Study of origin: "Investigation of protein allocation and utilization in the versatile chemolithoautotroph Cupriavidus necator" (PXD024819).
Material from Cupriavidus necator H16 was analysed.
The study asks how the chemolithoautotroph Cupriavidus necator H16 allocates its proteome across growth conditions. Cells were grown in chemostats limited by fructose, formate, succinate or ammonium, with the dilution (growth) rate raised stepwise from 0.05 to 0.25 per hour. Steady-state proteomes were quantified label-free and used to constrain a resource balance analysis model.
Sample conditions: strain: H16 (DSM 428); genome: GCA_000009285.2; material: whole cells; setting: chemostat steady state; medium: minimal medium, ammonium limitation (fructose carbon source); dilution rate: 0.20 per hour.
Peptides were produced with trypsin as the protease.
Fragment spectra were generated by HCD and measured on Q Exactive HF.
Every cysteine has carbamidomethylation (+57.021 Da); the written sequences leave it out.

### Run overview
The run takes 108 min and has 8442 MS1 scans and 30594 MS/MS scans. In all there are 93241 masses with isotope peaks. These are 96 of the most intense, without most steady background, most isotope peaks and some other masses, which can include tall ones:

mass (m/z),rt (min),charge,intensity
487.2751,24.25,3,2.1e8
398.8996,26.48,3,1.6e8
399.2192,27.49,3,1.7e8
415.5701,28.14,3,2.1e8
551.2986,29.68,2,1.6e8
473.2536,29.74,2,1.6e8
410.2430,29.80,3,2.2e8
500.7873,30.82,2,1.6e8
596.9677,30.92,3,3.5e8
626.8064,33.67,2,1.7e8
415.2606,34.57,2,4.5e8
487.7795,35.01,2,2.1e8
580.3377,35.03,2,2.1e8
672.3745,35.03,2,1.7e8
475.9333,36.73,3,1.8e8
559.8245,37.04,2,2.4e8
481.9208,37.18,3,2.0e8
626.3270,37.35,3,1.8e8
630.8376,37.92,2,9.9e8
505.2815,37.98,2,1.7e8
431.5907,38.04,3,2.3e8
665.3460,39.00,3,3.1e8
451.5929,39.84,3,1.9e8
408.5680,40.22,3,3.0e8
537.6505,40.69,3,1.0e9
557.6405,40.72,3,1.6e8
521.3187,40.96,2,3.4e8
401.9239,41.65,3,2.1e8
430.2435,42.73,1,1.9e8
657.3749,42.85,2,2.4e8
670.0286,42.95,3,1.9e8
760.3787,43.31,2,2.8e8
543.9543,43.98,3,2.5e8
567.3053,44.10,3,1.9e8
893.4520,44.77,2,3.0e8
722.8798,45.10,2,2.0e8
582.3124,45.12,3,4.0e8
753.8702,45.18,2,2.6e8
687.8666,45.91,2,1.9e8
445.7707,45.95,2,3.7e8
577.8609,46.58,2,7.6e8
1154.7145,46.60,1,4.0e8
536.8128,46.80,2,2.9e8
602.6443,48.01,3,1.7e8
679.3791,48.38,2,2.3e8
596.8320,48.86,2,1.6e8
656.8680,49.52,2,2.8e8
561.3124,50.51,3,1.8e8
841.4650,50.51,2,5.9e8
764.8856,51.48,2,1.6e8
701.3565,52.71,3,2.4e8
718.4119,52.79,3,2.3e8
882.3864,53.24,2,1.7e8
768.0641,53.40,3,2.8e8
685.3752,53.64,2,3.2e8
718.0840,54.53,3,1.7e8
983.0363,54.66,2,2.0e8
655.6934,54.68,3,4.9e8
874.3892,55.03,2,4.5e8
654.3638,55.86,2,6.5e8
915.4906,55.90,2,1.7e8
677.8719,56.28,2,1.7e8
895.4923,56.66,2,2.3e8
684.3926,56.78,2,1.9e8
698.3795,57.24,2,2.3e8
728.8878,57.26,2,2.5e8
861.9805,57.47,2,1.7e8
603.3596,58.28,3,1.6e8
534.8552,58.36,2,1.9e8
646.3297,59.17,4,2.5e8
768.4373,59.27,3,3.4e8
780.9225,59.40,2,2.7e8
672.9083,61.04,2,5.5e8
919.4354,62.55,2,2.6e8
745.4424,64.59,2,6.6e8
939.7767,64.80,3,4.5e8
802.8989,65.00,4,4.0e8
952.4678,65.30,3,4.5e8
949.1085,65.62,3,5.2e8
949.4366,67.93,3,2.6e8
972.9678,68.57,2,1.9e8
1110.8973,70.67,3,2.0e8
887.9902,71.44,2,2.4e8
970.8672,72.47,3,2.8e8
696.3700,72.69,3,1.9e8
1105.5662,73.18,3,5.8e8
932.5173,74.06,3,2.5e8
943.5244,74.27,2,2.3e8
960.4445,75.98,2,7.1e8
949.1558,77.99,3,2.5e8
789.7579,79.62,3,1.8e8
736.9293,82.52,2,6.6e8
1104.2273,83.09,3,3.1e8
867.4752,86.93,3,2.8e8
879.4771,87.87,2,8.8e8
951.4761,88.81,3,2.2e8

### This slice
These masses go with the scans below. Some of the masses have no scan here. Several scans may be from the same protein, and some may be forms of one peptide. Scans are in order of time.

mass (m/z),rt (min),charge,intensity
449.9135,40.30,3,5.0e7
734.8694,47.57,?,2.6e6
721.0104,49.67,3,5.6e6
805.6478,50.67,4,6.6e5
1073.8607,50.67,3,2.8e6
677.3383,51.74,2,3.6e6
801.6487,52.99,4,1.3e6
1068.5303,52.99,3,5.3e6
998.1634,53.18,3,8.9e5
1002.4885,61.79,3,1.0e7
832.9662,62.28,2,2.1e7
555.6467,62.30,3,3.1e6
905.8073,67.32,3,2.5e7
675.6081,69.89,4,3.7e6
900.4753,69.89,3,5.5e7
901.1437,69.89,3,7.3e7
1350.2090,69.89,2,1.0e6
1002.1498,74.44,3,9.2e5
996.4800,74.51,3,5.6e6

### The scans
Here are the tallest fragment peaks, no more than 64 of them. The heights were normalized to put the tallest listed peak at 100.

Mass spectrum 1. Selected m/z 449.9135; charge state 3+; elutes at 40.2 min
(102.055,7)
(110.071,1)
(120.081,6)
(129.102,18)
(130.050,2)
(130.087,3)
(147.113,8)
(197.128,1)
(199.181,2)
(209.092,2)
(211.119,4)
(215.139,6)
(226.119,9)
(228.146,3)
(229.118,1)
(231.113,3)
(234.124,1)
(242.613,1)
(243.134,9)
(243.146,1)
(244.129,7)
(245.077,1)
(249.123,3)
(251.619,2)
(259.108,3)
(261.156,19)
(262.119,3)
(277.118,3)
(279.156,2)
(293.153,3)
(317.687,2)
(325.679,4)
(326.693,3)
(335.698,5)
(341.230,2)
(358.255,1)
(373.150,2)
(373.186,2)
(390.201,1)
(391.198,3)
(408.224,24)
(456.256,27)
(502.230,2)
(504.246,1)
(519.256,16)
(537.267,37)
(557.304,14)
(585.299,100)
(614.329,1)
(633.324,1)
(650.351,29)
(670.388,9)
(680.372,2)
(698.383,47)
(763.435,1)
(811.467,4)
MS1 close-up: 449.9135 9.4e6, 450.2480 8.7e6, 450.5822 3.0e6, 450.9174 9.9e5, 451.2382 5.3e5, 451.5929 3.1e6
Identified fragments: 147.113 is y1 | 261.156 is y2 | 408.224 is y3 | 537.267 is y4 | 650.351 is y5 | 325.679 is y5++ | 763.435 is y6 | 228.146 is b2 | 341.230 is b3 | 456.256 is b4 | 585.299 is b5 | 293.153 is b5++ | 698.383 is b6 | 811.467 is b7 | 129.102 is y1-H2O | 130.087 is y1-NH3 | 243.146 is y2-H2O | 244.129 is y2-NH3 | 391.198 is y3-NH3 | 519.256 is y4-H2O | 633.324 is y5-NH3 | 211.119 is b2-NH3 | 680.372 is b6-H2O | 557.304 is a5 | 670.388 is a6 | 215.139 is int(EI-CO) | 229.118 is int(ID) | 234.124 is int(FN-CO) | 243.134 is int(EI) | 245.077 is int(DE) | 249.123 is int(EF-CO) | 259.108 is int(EF-H2O) | 262.119 is int(FN) | 277.118 is int(EF) | 390.201 is int(IEF) | 504.246 is int(IEFN) | 102.055 is immonium E | 120.081 is immonium F
Ranked matches:
#1 ARIDEIIEFNK - high
Source protein: Uptake hydrogenase large subunit (hoxG, P31891)

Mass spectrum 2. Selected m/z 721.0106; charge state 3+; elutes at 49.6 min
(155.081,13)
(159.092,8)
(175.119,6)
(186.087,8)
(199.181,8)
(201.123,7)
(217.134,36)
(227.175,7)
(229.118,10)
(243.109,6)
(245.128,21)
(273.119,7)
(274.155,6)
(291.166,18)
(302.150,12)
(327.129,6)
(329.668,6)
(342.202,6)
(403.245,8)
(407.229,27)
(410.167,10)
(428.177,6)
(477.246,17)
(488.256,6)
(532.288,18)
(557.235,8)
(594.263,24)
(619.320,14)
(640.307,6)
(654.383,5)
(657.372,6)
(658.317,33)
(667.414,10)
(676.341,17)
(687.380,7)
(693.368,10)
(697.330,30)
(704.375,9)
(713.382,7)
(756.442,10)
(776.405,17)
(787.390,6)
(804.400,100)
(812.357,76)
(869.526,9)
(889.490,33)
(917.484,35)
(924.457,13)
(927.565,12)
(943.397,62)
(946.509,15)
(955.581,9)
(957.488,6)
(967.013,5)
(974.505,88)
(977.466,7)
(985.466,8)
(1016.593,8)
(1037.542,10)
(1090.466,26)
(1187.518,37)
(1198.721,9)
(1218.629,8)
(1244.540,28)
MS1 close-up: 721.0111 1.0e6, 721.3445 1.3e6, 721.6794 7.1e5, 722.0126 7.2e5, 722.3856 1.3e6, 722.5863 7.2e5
Identified fragments: 291.166 is y3 | 477.246 is y4 | 640.307 is y5 | 697.330 is y6 | 812.357 is y7 | 943.397 is y8 | 1090.466 is y9 | 1187.518 is y10 | 594.263 is y10++ | 1244.540 is y11 | 403.245 is b3 | 532.288 is b4 | 619.320 is b5 | 676.341 is b6 | 804.400 is b7 | 917.484 is b8 | 974.505 is b9 | 1218.629 is b11 | 329.668 is b6-H2O++ | 776.405 is a7 | 889.490 is a8 | 946.509 is a9 | 155.081 is int(GP) | 186.087 is int(GQ) | 201.123 is int(VE-CO) | 217.134 is int(PF-CO) | 229.118 is int(VE) | 245.128 is int(PF) | 273.119 is int(SGQ) | 302.150 is int(GPF) | 159.092 is immonium W
Ranked matches:
#1 RFVESGQLGPFMN[+0.9840]GYWGSK - high
Source protein: Uptake hydrogenase large subunit (hoxG, P31891)

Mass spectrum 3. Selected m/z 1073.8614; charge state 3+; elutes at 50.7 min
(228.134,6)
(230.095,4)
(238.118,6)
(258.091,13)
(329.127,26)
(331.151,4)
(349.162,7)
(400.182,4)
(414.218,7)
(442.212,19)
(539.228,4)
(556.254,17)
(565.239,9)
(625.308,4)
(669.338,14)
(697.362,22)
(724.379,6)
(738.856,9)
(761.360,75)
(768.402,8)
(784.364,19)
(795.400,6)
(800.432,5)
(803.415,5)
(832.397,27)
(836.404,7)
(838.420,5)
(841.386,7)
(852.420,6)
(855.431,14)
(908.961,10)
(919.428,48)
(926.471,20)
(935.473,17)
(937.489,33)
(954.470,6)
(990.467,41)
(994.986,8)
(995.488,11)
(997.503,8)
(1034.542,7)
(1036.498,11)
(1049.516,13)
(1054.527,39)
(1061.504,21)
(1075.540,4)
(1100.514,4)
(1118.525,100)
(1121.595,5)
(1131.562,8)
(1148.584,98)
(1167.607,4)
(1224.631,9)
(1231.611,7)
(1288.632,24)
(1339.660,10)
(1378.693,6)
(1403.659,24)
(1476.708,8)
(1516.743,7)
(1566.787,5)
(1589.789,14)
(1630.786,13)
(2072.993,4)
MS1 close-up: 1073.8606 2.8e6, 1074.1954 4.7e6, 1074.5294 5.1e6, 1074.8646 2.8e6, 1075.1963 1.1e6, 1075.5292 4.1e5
Identified fragments: 565.239 is y4 | 761.360 is y6 | 832.397 is y7 | 919.428 is y8 | 990.467 is y9 | 1061.504 is y10 | 1118.525 is y11 | 1231.611 is y12 | 1288.632 is y13 | 1403.659 is y14 | 1516.743 is y15 | 1630.786 is y16 | 1036.498 is y20++ | 349.162 is b3 | 836.404 is b7 | 935.473 is b8 | 1049.516 is b10 | 1148.584 is b11 | 1476.708 is b14 | 738.856 is b14++ | 1589.789 is b15 | 795.400 is b15++ | 852.420 is b16++ | 908.961 is b17++ | 994.986 is b19++ | 697.362 is y6-CH4SO | 768.402 is y7-CH4SO | 855.431 is y8-CH4SO | 926.471 is y9-CH4SO | 997.503 is y10-CH4SO | 1054.527 is y11-CH4SO | 1100.514 is y11-H2O | 1167.607 is y12-CH4SO | 1224.631 is y13-CH4SO | 1339.660 is y14-CH4SO | 1566.787 is y16-CH4SO | 331.151 is b3-H2O | 1131.562 is b11-NH3 | 228.134 is int(IN) | 230.095 is int(PC-CO) | 258.091 is int(PC) | 329.127 is int(PCA) | 400.182 is int(NLDG) | 442.212 is int(PCAI) | 556.254 is int(PCAIN) | 669.338 is int(PCAINL) | 995.488 is b19++ isotope
Ranked matches:
#1 NPHPNYLVGGVPCAINLDGIGAASAPVNM[+15.9949]ER - high
Source protein: Uptake hydrogenase large subunit (hoxG, P31891)

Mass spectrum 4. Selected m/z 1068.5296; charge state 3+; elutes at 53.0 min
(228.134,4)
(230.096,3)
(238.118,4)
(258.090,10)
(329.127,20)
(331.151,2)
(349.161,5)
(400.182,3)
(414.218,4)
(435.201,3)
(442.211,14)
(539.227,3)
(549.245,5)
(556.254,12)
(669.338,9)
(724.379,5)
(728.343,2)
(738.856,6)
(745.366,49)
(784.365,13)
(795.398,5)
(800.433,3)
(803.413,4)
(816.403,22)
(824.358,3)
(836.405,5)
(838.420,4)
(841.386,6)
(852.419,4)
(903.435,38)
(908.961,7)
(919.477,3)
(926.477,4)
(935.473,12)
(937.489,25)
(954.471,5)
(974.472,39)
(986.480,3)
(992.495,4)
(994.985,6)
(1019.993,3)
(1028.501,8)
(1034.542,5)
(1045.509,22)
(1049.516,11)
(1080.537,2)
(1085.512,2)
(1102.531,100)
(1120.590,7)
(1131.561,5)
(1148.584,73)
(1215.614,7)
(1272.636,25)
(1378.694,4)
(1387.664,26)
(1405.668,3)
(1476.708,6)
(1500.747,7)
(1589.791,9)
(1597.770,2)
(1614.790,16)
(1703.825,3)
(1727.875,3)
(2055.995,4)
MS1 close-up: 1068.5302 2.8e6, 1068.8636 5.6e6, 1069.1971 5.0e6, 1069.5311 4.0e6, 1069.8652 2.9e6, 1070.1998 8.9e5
Relative to scan 3, the neutral mass is about 16.00 Da lighter. The peaks in common include scan 3's b11, b14, b14++, b15, b15++, b16++, b17++ and b19++. Shifted by that mass: scan 3's y4 to 549.245, y6 to 745.366, y7 to 816.403, y8 to 903.435, y9 to 974.472.
Identified fragments: 435.201 is y3 | 549.245 is y4 | 745.366 is y6 | 816.403 is y7 | 903.435 is y8 | 974.472 is y9 | 1045.509 is y10 | 1102.531 is y11 | 1215.614 is y12 | 1272.636 is y13 | 1387.664 is y14 | 1500.747 is y15 | 1614.790 is y16 | 1727.875 is y17 | 2055.995 is y20 | 1028.501 is y20++ | 349.161 is b3 | 836.405 is b7 | 935.473 is b8 | 992.495 is b9 | 1049.516 is b10 | 1148.584 is b11 | 1405.668 is b13 | 1476.708 is b14 | 738.856 is b14++ | 1589.791 is b15 | 795.398 is b15++ | 1703.825 is b16 | 852.419 is b16++ | 908.961 is b17++ | 994.985 is b19++ | 728.343 is y6-NH3 | 1085.512 is y11-NH3 | 1597.770 is y16-NH3 | 1019.993 is y20-NH3++ | 331.151 is b3-H2O | 1131.561 is b11-NH3 | 986.480 is b19-NH3++ | 1120.590 is a11 | 228.134 is int(IN) | 230.096 is int(PC-CO) | 258.090 is int(PC) | 329.127 is int(PCA) | 400.182 is int(NLDG) | 442.211 is int(PCAI) | 556.254 is int(PCAIN) | 669.338 is int(PCAINL)
Ranked matches:
#1 NPHPNYLVGGVPCAINLDGIGAASAPVNMER - high
Source protein: Uptake hydrogenase large subunit (hoxG, P31891)

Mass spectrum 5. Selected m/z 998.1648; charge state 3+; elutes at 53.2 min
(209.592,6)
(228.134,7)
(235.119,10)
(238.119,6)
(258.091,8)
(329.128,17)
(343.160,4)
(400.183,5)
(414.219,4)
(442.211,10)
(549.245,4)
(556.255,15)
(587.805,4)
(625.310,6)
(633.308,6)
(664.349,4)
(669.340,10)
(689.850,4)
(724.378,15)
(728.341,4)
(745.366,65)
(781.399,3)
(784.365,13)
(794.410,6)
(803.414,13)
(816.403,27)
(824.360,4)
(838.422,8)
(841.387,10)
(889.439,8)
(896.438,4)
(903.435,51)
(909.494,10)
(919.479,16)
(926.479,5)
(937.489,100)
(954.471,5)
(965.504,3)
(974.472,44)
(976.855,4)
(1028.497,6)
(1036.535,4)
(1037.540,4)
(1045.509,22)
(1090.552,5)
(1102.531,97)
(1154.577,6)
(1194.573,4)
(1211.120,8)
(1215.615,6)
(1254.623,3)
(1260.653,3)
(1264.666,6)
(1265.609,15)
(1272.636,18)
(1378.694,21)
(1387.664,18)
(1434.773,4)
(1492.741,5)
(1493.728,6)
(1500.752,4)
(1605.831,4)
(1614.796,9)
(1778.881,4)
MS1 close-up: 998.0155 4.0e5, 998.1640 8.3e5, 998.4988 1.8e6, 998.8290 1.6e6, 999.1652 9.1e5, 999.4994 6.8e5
Relative to scan 4, this peptide measures about 211.09 Da lighter. Shared peaks include that scan's y10, y11, y12, y13, y14, y15, y16 and y20++. Shifted by that mass: that scan's b7 to 625.310 (b5 here), b8 to 724.378 (b6 here), b9 to 781.399 (b7 here), b10 to 838.422 (b8 here), b11 to 937.489 (b9 here).
Identified fragments: 549.245 is y4 | 745.366 is y6 | 816.403 is y7 | 903.435 is y8 | 974.472 is y9 | 1045.509 is y10 | 1102.531 is y11 | 1215.615 is y12 | 1272.636 is y13 | 1387.664 is y14 | 1500.752 is y15 | 1614.796 is y16 | 1028.497 is y20++ | 235.119 is b2 | 625.310 is b5 | 724.378 is b6 | 781.399 is b7 | 838.422 is b8 | 937.489 is b9 | 1194.573 is b11 | 1265.609 is b12 | 633.308 is b12++ | 1378.694 is b13 | 689.850 is b13++ | 1492.741 is b14 | 1605.831 is b15 | 803.414 is b15++ | 889.439 is b17++ | 209.592 is y3-NH3++ | 728.341 is y6-NH3 | 1254.623 is y13-H2O | 919.479 is b9-H2O | 794.410 is b15-H2O++ | 909.494 is a9 | 228.134 is int(IN) | 258.091 is int(PC) | 329.128 is int(PCA) | 343.160 is int(NLD) | 400.183 is int(NLDG) | 442.211 is int(PCAI) | 556.255 is int(PCAIN) | 669.340 is int(PCAINL)
Ranked matches:
#1 HPNYLVGGVPCAINLDGIGAASAPVNMER - high
Source protein: Uptake hydrogenase large subunit (hoxG, P31891)

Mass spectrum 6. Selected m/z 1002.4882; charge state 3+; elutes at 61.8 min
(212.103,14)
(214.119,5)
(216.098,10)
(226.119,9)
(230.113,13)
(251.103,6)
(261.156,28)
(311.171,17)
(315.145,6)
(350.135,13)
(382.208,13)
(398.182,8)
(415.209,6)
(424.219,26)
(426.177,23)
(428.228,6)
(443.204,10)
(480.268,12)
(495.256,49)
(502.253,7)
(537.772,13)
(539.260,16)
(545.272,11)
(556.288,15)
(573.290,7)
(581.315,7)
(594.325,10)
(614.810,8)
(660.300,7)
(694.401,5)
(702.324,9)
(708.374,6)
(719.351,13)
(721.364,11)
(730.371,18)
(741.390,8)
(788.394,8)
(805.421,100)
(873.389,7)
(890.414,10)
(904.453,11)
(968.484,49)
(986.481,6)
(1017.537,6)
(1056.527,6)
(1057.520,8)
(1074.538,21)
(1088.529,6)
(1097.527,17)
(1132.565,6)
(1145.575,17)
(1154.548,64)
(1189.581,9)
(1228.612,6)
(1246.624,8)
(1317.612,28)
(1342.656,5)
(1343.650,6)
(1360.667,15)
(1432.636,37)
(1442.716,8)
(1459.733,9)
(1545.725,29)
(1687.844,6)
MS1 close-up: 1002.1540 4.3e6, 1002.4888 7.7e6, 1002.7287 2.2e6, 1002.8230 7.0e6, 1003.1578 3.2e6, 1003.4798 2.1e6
Identified fragments: 261.156 is y2 | 424.219 is y3 | 495.256 is y4 | 594.325 is y5 | 708.374 is y6 | 805.421 is y7 | 968.484 is y8 | 1097.527 is y9 | 1154.548 is y10 | 1317.612 is y11 | 1432.636 is y12 | 1545.725 is y13 | 443.204 is b4 | 556.288 is b5 | 719.351 is b6 | 890.414 is b9 | 1074.538 is b11 | 1145.575 is b12 | 1246.624 is b13 | 1360.667 is b14 | 1459.733 is b15 | 1687.844 is b17 | 788.394 is y7-NH3 | 426.177 is b4-NH3 | 539.260 is b5-NH3 | 702.324 is b6-NH3 | 873.389 is b9-NH3 | 986.481 is b10-NH3 | 1056.527 is b11-H2O | 1057.520 is b11-NH3 | 1228.612 is b13-H2O | 1342.656 is b14-H2O | 1343.650 is b14-NH3 | 1442.716 is b15-NH3 | 415.209 is a4 | 212.103 is int(PN) | 214.119 is int(NV) | 216.098 is int(TN) | 311.171 is int(PNV) | 315.145 is int(AGW) | 350.135 is int(YGE) | 382.208 is int(PNVA) | 428.228 is int(AGWL) | 545.272 is int(PNVAY)
Ranked matches:
#1 QAGWLYGGGLAATNVLDYGEYPNVAYNK picked at isotope +1 - high
Source protein: Uptake hydrogenase large subunit (hoxG, P31891)

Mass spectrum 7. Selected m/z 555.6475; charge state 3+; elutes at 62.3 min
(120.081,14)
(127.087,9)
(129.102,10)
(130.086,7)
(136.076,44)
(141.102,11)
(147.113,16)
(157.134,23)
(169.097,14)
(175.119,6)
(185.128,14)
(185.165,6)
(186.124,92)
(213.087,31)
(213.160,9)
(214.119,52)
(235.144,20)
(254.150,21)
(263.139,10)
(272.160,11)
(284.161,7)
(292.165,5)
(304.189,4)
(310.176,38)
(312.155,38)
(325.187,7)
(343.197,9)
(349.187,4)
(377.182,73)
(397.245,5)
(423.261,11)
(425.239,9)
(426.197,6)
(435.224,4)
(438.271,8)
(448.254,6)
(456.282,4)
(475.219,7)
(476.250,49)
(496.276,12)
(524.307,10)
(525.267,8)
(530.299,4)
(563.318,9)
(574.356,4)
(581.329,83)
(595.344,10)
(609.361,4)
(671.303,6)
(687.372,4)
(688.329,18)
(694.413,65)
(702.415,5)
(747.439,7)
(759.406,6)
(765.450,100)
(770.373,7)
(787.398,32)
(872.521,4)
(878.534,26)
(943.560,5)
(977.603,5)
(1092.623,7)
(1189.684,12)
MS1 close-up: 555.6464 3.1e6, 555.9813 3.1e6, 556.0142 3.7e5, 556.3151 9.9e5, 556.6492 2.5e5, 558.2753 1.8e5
Identified fragments: 147.113 is y1 | 310.176 is y2 | 423.261 is y3 | 524.307 is y4 | 581.329 is y5 | 694.413 is y6 | 765.450 is y7 | 878.534 is y8 | 977.603 is y9 | 1092.623 is y10 | 1189.684 is y11 | 595.344 is y11++ | 214.119 is b2 | 377.182 is b3 | 476.250 is b4 | 688.329 is b6 | 787.398 is b7 | 129.102 is y1-H2O | 130.086 is y1-NH3 | 292.165 is y2-H2O | 563.318 is y5-H2O | 747.439 is y7-H2O | 671.303 is b6-NH3 | 770.373 is b7-NH3 | 186.124 is a2 | 349.187 is a3 | 448.254 is a4 | 759.406 is a7 | 157.134 is int(LA-CO) | 185.128 is int(LA) | 185.165 is int(VL-CO) | 213.087 is int(PD) | 213.160 is int(VL) | 235.144 is int(VY-CO) | 254.150 is int(IGT-H2O) | 263.139 is int(VY) | 272.160 is int(IGT) | 312.155 is int(VPD) | 343.197 is int(AIGT) | 425.239 is int(PDVL) | 435.224 is int(GTLY) | 475.219 is int(YVPD) | 496.276 is int(PDVLA) | 609.361 is int(PDVLAI) | 136.076 is immonium Y
Ranked matches:
#1 NVYVPDVLAIGTLYK - high
Source protein: Uptake hydrogenase large subunit (hoxG, P31891)

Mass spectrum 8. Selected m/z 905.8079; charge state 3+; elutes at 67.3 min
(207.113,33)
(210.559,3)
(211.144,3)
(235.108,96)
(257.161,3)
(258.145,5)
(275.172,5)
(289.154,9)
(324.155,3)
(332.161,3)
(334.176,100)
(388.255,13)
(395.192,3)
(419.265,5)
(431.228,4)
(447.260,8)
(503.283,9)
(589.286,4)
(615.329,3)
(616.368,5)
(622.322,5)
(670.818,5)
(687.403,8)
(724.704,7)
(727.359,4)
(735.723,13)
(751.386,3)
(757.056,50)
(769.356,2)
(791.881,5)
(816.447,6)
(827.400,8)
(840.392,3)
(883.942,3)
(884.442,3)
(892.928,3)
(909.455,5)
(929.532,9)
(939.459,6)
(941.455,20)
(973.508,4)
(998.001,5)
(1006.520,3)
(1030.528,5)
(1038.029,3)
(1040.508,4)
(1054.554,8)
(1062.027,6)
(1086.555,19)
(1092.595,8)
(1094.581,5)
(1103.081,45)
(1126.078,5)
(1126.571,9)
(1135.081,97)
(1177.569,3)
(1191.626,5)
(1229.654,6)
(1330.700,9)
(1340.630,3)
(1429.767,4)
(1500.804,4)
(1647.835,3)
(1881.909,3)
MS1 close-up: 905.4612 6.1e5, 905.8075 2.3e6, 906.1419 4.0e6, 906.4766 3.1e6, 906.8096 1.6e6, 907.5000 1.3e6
Identified fragments: 275.172 is y2 | 388.255 is y3 | 503.283 is y4 | 616.368 is y5 | 687.403 is y6 | 816.447 is y7 | 929.532 is y8 | 1092.595 is y9 | 1229.654 is y10 | 615.329 is y10++ | 1330.700 is y11 | 1429.767 is y12 | 1500.804 is y13 | 1647.835 is y14 | 973.508 is y17++ | 1038.029 is y18++ | 1086.555 is y19++ | 1135.081 is y20++ | 1191.626 is y21++ | 235.108 is b2 | 334.176 is b3 | 447.260 is b4 | 257.161 is y2-H2O | 258.145 is y2-NH3 | 1054.554 is y19-CH4SO++ | 1103.081 is y20-CH4SO++ | 1126.078 is y20-H2O++ | 1126.571 is y20-NH3++ | 207.113 is a2 | 419.265 is a4 | 211.144 is int(LP) | 324.155 is int(PPE) | 395.192 is int(PPEA) | 622.322 is int(PPEANL)
Ranked matches:
#1 AYVLPPEANLM[+15.9949]AVTHYLEALDLQK - high
Source protein: Uptake hydrogenase large subunit (hoxG, P31891)

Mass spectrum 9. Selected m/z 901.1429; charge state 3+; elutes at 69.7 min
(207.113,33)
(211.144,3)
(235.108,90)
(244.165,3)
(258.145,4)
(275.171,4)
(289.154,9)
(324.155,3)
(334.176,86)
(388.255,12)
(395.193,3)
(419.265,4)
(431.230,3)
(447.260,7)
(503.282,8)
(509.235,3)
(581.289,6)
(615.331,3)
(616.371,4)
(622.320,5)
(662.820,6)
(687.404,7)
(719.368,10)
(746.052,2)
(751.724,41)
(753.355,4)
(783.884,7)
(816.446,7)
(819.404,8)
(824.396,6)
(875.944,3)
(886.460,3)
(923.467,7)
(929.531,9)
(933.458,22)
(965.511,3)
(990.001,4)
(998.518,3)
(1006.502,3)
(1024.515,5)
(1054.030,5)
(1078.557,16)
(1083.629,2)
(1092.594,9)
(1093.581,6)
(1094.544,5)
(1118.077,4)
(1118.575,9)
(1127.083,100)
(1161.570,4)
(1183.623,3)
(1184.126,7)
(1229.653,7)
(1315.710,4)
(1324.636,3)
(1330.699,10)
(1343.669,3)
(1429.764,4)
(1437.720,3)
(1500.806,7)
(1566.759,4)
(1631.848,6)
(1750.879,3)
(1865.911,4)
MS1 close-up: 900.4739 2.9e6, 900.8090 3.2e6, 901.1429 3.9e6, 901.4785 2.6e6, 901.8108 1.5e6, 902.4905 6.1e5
Identified fragments: 275.171 is y2 | 388.255 is y3 | 503.282 is y4 | 616.371 is y5 | 687.404 is y6 | 816.446 is y7 | 929.531 is y8 | 1092.594 is y9 | 1229.653 is y10 | 615.331 is y10++ | 1330.699 is y11 | 1429.764 is y12 | 1500.806 is y13 | 1631.848 is y14 | 965.511 is y17++ | 1078.557 is y19++ | 1127.083 is y20++ | 1183.623 is y21++ | 235.108 is b2 | 334.176 is b3 | 447.260 is b4 | 258.145 is y2-NH3 | 1118.077 is y20-H2O++ | 1118.575 is y20-NH3++ | 207.113 is a2 | 419.265 is a4 | 211.144 is int(LP) | 324.155 is int(PPE) | 395.193 is int(PPEA) | 509.235 is int(PPEAN) | 622.320 is int(PPEANL) | 1184.126 is y21++ isotope
Ranked matches:
#1 AYVLPPEANLMAVTHYLEALDLQK picked at isotope +2 - high
Source protein: Uptake hydrogenase large subunit (hoxG, P31891)

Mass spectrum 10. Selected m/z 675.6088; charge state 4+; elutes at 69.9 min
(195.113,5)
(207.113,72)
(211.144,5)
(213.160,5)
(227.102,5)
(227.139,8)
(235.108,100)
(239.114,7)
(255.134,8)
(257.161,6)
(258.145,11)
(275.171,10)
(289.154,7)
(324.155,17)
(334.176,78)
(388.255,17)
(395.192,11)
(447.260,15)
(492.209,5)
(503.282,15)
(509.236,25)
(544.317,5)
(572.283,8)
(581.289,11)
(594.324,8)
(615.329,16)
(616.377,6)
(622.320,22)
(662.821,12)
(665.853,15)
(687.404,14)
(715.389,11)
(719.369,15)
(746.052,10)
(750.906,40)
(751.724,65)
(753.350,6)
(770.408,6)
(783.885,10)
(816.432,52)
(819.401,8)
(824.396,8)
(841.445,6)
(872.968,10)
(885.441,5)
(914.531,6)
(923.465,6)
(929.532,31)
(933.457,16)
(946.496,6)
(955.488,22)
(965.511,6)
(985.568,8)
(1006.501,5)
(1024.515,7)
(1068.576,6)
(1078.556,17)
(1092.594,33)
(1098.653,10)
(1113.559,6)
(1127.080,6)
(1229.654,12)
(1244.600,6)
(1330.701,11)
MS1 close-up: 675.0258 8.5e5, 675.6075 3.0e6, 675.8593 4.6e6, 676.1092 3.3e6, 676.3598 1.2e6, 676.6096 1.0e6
Against scan 8, the neutral mass is about 16.00 Da lighter. Recurring here: scan 8's y3, y4, y6, y8, y9, y10, y10++ and y11. Moved by the same mass, divided by the ion's charge: scan 8's y17++ to 965.511, y19++ to 1078.556, y20++ to 1127.080.
Identified fragments: 275.171 is y2 | 388.255 is y3 | 503.282 is y4 | 687.404 is y6 | 929.532 is y8 | 1092.594 is y9 | 1229.654 is y10 | 615.329 is y10++ | 1330.701 is y11 | 665.853 is y11++ | 715.389 is y12++ | 750.906 is y13++ | 872.968 is y15++ | 965.511 is y17++ | 1078.556 is y19++ | 719.369 is y19+++ | 1127.080 is y20++ | 751.724 is y20+++ | 235.108 is b2 | 334.176 is b3 | 447.260 is b4 | 544.317 is b5 | 770.408 is b7 | 841.445 is b8 | 955.488 is b9 | 1068.576 is b10 | 257.161 is y2-H2O | 258.145 is y2-NH3 | 207.113 is a2 | 195.113 is int(PP) | 211.144 is int(LP) | 213.160 is int(VL) | 227.102 is int(PE) | 239.114 is int(TH) | 324.155 is int(PPE) | 395.192 is int(PPEA) | 509.236 is int(PPEAN) | 622.320 is int(PPEANL)
Ranked matches:
#1 AYVLPPEANLMAVTHYLEALDLQK - high
Source protein: Uptake hydrogenase large subunit (hoxG, P31891)

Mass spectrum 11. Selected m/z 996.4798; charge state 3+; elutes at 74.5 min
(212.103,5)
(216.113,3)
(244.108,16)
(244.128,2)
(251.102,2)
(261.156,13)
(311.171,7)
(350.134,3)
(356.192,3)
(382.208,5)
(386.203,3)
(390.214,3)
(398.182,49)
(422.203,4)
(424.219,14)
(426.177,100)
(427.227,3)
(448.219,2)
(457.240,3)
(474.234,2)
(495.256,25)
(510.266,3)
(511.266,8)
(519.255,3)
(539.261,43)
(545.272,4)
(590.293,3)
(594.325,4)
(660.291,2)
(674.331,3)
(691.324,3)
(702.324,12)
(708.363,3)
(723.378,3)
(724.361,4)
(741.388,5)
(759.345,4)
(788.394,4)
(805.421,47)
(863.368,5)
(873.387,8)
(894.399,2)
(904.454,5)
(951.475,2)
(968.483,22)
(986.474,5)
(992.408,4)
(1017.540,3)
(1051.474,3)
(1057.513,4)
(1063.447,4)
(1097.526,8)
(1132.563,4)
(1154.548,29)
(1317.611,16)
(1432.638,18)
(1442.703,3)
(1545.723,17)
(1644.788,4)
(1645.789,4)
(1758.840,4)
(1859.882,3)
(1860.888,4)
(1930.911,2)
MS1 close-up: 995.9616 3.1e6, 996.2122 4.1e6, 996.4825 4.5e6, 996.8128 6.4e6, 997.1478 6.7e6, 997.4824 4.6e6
Identified fragments: 261.156 is y2 | 424.219 is y3 | 495.256 is y4 | 594.325 is y5 | 708.363 is y6 | 805.421 is y7 | 968.483 is y8 | 1097.526 is y9 | 1154.548 is y10 | 1317.611 is y11 | 1432.638 is y12 | 1545.723 is y13 | 1644.788 is y14 | 1758.840 is y15 | 1859.882 is y16 | 1930.911 is y17 | 426.177 is b4 | 539.261 is b5 | 702.324 is b6 | 759.345 is b7 | 873.387 is b9 | 986.474 is b10 | 1057.513 is b11 | 1442.703 is b15 | 244.128 is y2-NH3 | 788.394 is y7-NH3 | 212.103 is a3 | 398.182 is a4 | 511.266 is a5 | 674.331 is a6 | 216.113 is int(GW-CO) | 244.108 is int(GW) | 311.171 is int(PNV) | 350.134 is int(YGE) | 382.208 is int(PNVA) | 386.203 is int(ATNV) | 448.219 is int(NVAY) | 474.234 is int(YPNV) | 545.272 is int(PNVAY) | 1645.789 is y14 isotope | 1860.888 is y16 isotope
Ranked matches:
#1 [-17.0265]-QAGWLYGGGLAATNVLDYGEYPNVAYNK - high
Source protein: Uptake hydrogenase large subunit (hoxG, P31891)
Probable second peptide in the scan: LSSTQFADYLANLCDKFPIVSIEDGMAEGDWDGWK/4 at m/z 995.46, with 390.214 is y3 | 691.324 is y5 | 863.368 is y7 | 992.408 is y8 | 1063.447 is y9

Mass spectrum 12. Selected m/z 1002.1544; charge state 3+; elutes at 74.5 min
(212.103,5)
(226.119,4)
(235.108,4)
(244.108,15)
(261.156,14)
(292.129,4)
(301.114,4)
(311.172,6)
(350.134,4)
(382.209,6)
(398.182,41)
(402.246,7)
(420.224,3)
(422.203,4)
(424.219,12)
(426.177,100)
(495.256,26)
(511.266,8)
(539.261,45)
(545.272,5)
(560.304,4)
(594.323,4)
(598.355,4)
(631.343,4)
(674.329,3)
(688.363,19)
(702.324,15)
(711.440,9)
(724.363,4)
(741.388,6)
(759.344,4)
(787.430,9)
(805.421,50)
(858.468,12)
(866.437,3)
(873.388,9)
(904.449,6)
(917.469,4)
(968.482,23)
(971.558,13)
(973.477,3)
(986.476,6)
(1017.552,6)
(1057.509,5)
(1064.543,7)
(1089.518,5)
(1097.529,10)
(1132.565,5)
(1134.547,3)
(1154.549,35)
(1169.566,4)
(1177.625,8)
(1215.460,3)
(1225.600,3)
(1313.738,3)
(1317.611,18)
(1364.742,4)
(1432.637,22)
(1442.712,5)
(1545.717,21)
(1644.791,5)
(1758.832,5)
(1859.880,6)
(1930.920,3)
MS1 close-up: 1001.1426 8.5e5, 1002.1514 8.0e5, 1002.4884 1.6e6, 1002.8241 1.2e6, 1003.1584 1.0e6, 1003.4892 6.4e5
Relative to scan 11, this peptide measures about 17.02 Da heavier. Shared peaks include that scan's y10, y11, y12, y13, y14, y15, y16 and y17.
Identified fragments: 261.156 is y2 | 424.219 is y3 | 495.256 is y4 | 594.323 is y5 | 805.421 is y7 | 968.482 is y8 | 1097.529 is y9 | 1154.549 is y10 | 1317.611 is y11 | 1432.637 is y12 | 1545.717 is y13 | 1644.791 is y14 | 1758.832 is y15 | 1859.880 is y16 | 1930.920 is y17 | 1134.547 is y22-H2O++ | 426.177 is b4-NH3 | 539.261 is b5-NH3 | 702.324 is b6-NH3 | 759.344 is b7-NH3 | 873.388 is b9-NH3 | 986.476 is b10-NH3 | 1057.509 is b11-NH3 | 1442.712 is b15-NH3 | 212.103 is int(PN) | 235.108 is int(AY) | 244.108 is int(GW) | 311.172 is int(PNV) | 350.134 is int(YGE) | 382.209 is int(PNVA) | 545.272 is int(PNVAY)
Ranked matches:
#1 QAGWLYGGGLAATNVLDYGEYPNVAYNK - high
Source protein: Uptake hydrogenase large subunit (hoxG, P31891)

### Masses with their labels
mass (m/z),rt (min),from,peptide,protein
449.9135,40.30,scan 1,ARIDEIIEFNK,hoxG
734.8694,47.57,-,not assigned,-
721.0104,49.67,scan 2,RFVESGQLGPFMN[+0.9840]GYWGSK,hoxG
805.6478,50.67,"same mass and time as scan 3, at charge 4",NPHPNYLVGGVPCAINLDGIGAASAPVNM[+15.9949]ER,hoxG
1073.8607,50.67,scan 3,NPHPNYLVGGVPCAINLDGIGAASAPVNM[+15.9949]ER,hoxG
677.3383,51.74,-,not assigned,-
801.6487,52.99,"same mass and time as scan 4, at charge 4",NPHPNYLVGGVPCAINLDGIGAASAPVNMER,hoxG
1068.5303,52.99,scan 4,NPHPNYLVGGVPCAINLDGIGAASAPVNMER,hoxG
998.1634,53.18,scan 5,HPNYLVGGVPCAINLDGIGAASAPVNMER,hoxG
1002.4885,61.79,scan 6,QAGWLYGGGLAATNVLDYGEYPNVAYNK picked at isotope +1,hoxG
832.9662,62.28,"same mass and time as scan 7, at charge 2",NVYVPDVLAIGTLYK,hoxG
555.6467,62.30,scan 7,NVYVPDVLAIGTLYK,hoxG
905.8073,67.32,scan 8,AYVLPPEANLM[+15.9949]AVTHYLEALDLQK,hoxG
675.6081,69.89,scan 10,AYVLPPEANLMAVTHYLEALDLQK,hoxG
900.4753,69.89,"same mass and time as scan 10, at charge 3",AYVLPPEANLMAVTHYLEALDLQK,hoxG
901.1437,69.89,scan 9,AYVLPPEANLMAVTHYLEALDLQK picked at isotope +2,hoxG
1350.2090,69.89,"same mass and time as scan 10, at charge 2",AYVLPPEANLMAVTHYLEALDLQK,hoxG
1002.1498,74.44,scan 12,QAGWLYGGGLAATNVLDYGEYPNVAYNK,hoxG
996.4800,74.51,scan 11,[-17.0265]-QAGWLYGGGLAATNVLDYGEYPNVAYNK,hoxG

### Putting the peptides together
- Scans 1, 2, 3, 4, 5, 6, 7, 8, 9, 10, 11 and 12: 7 peptides of Uptake hydrogenase large subunit (hoxG, P31891). These scans cover residues 172-214, 227-257 and 263-316 of its 618 residues.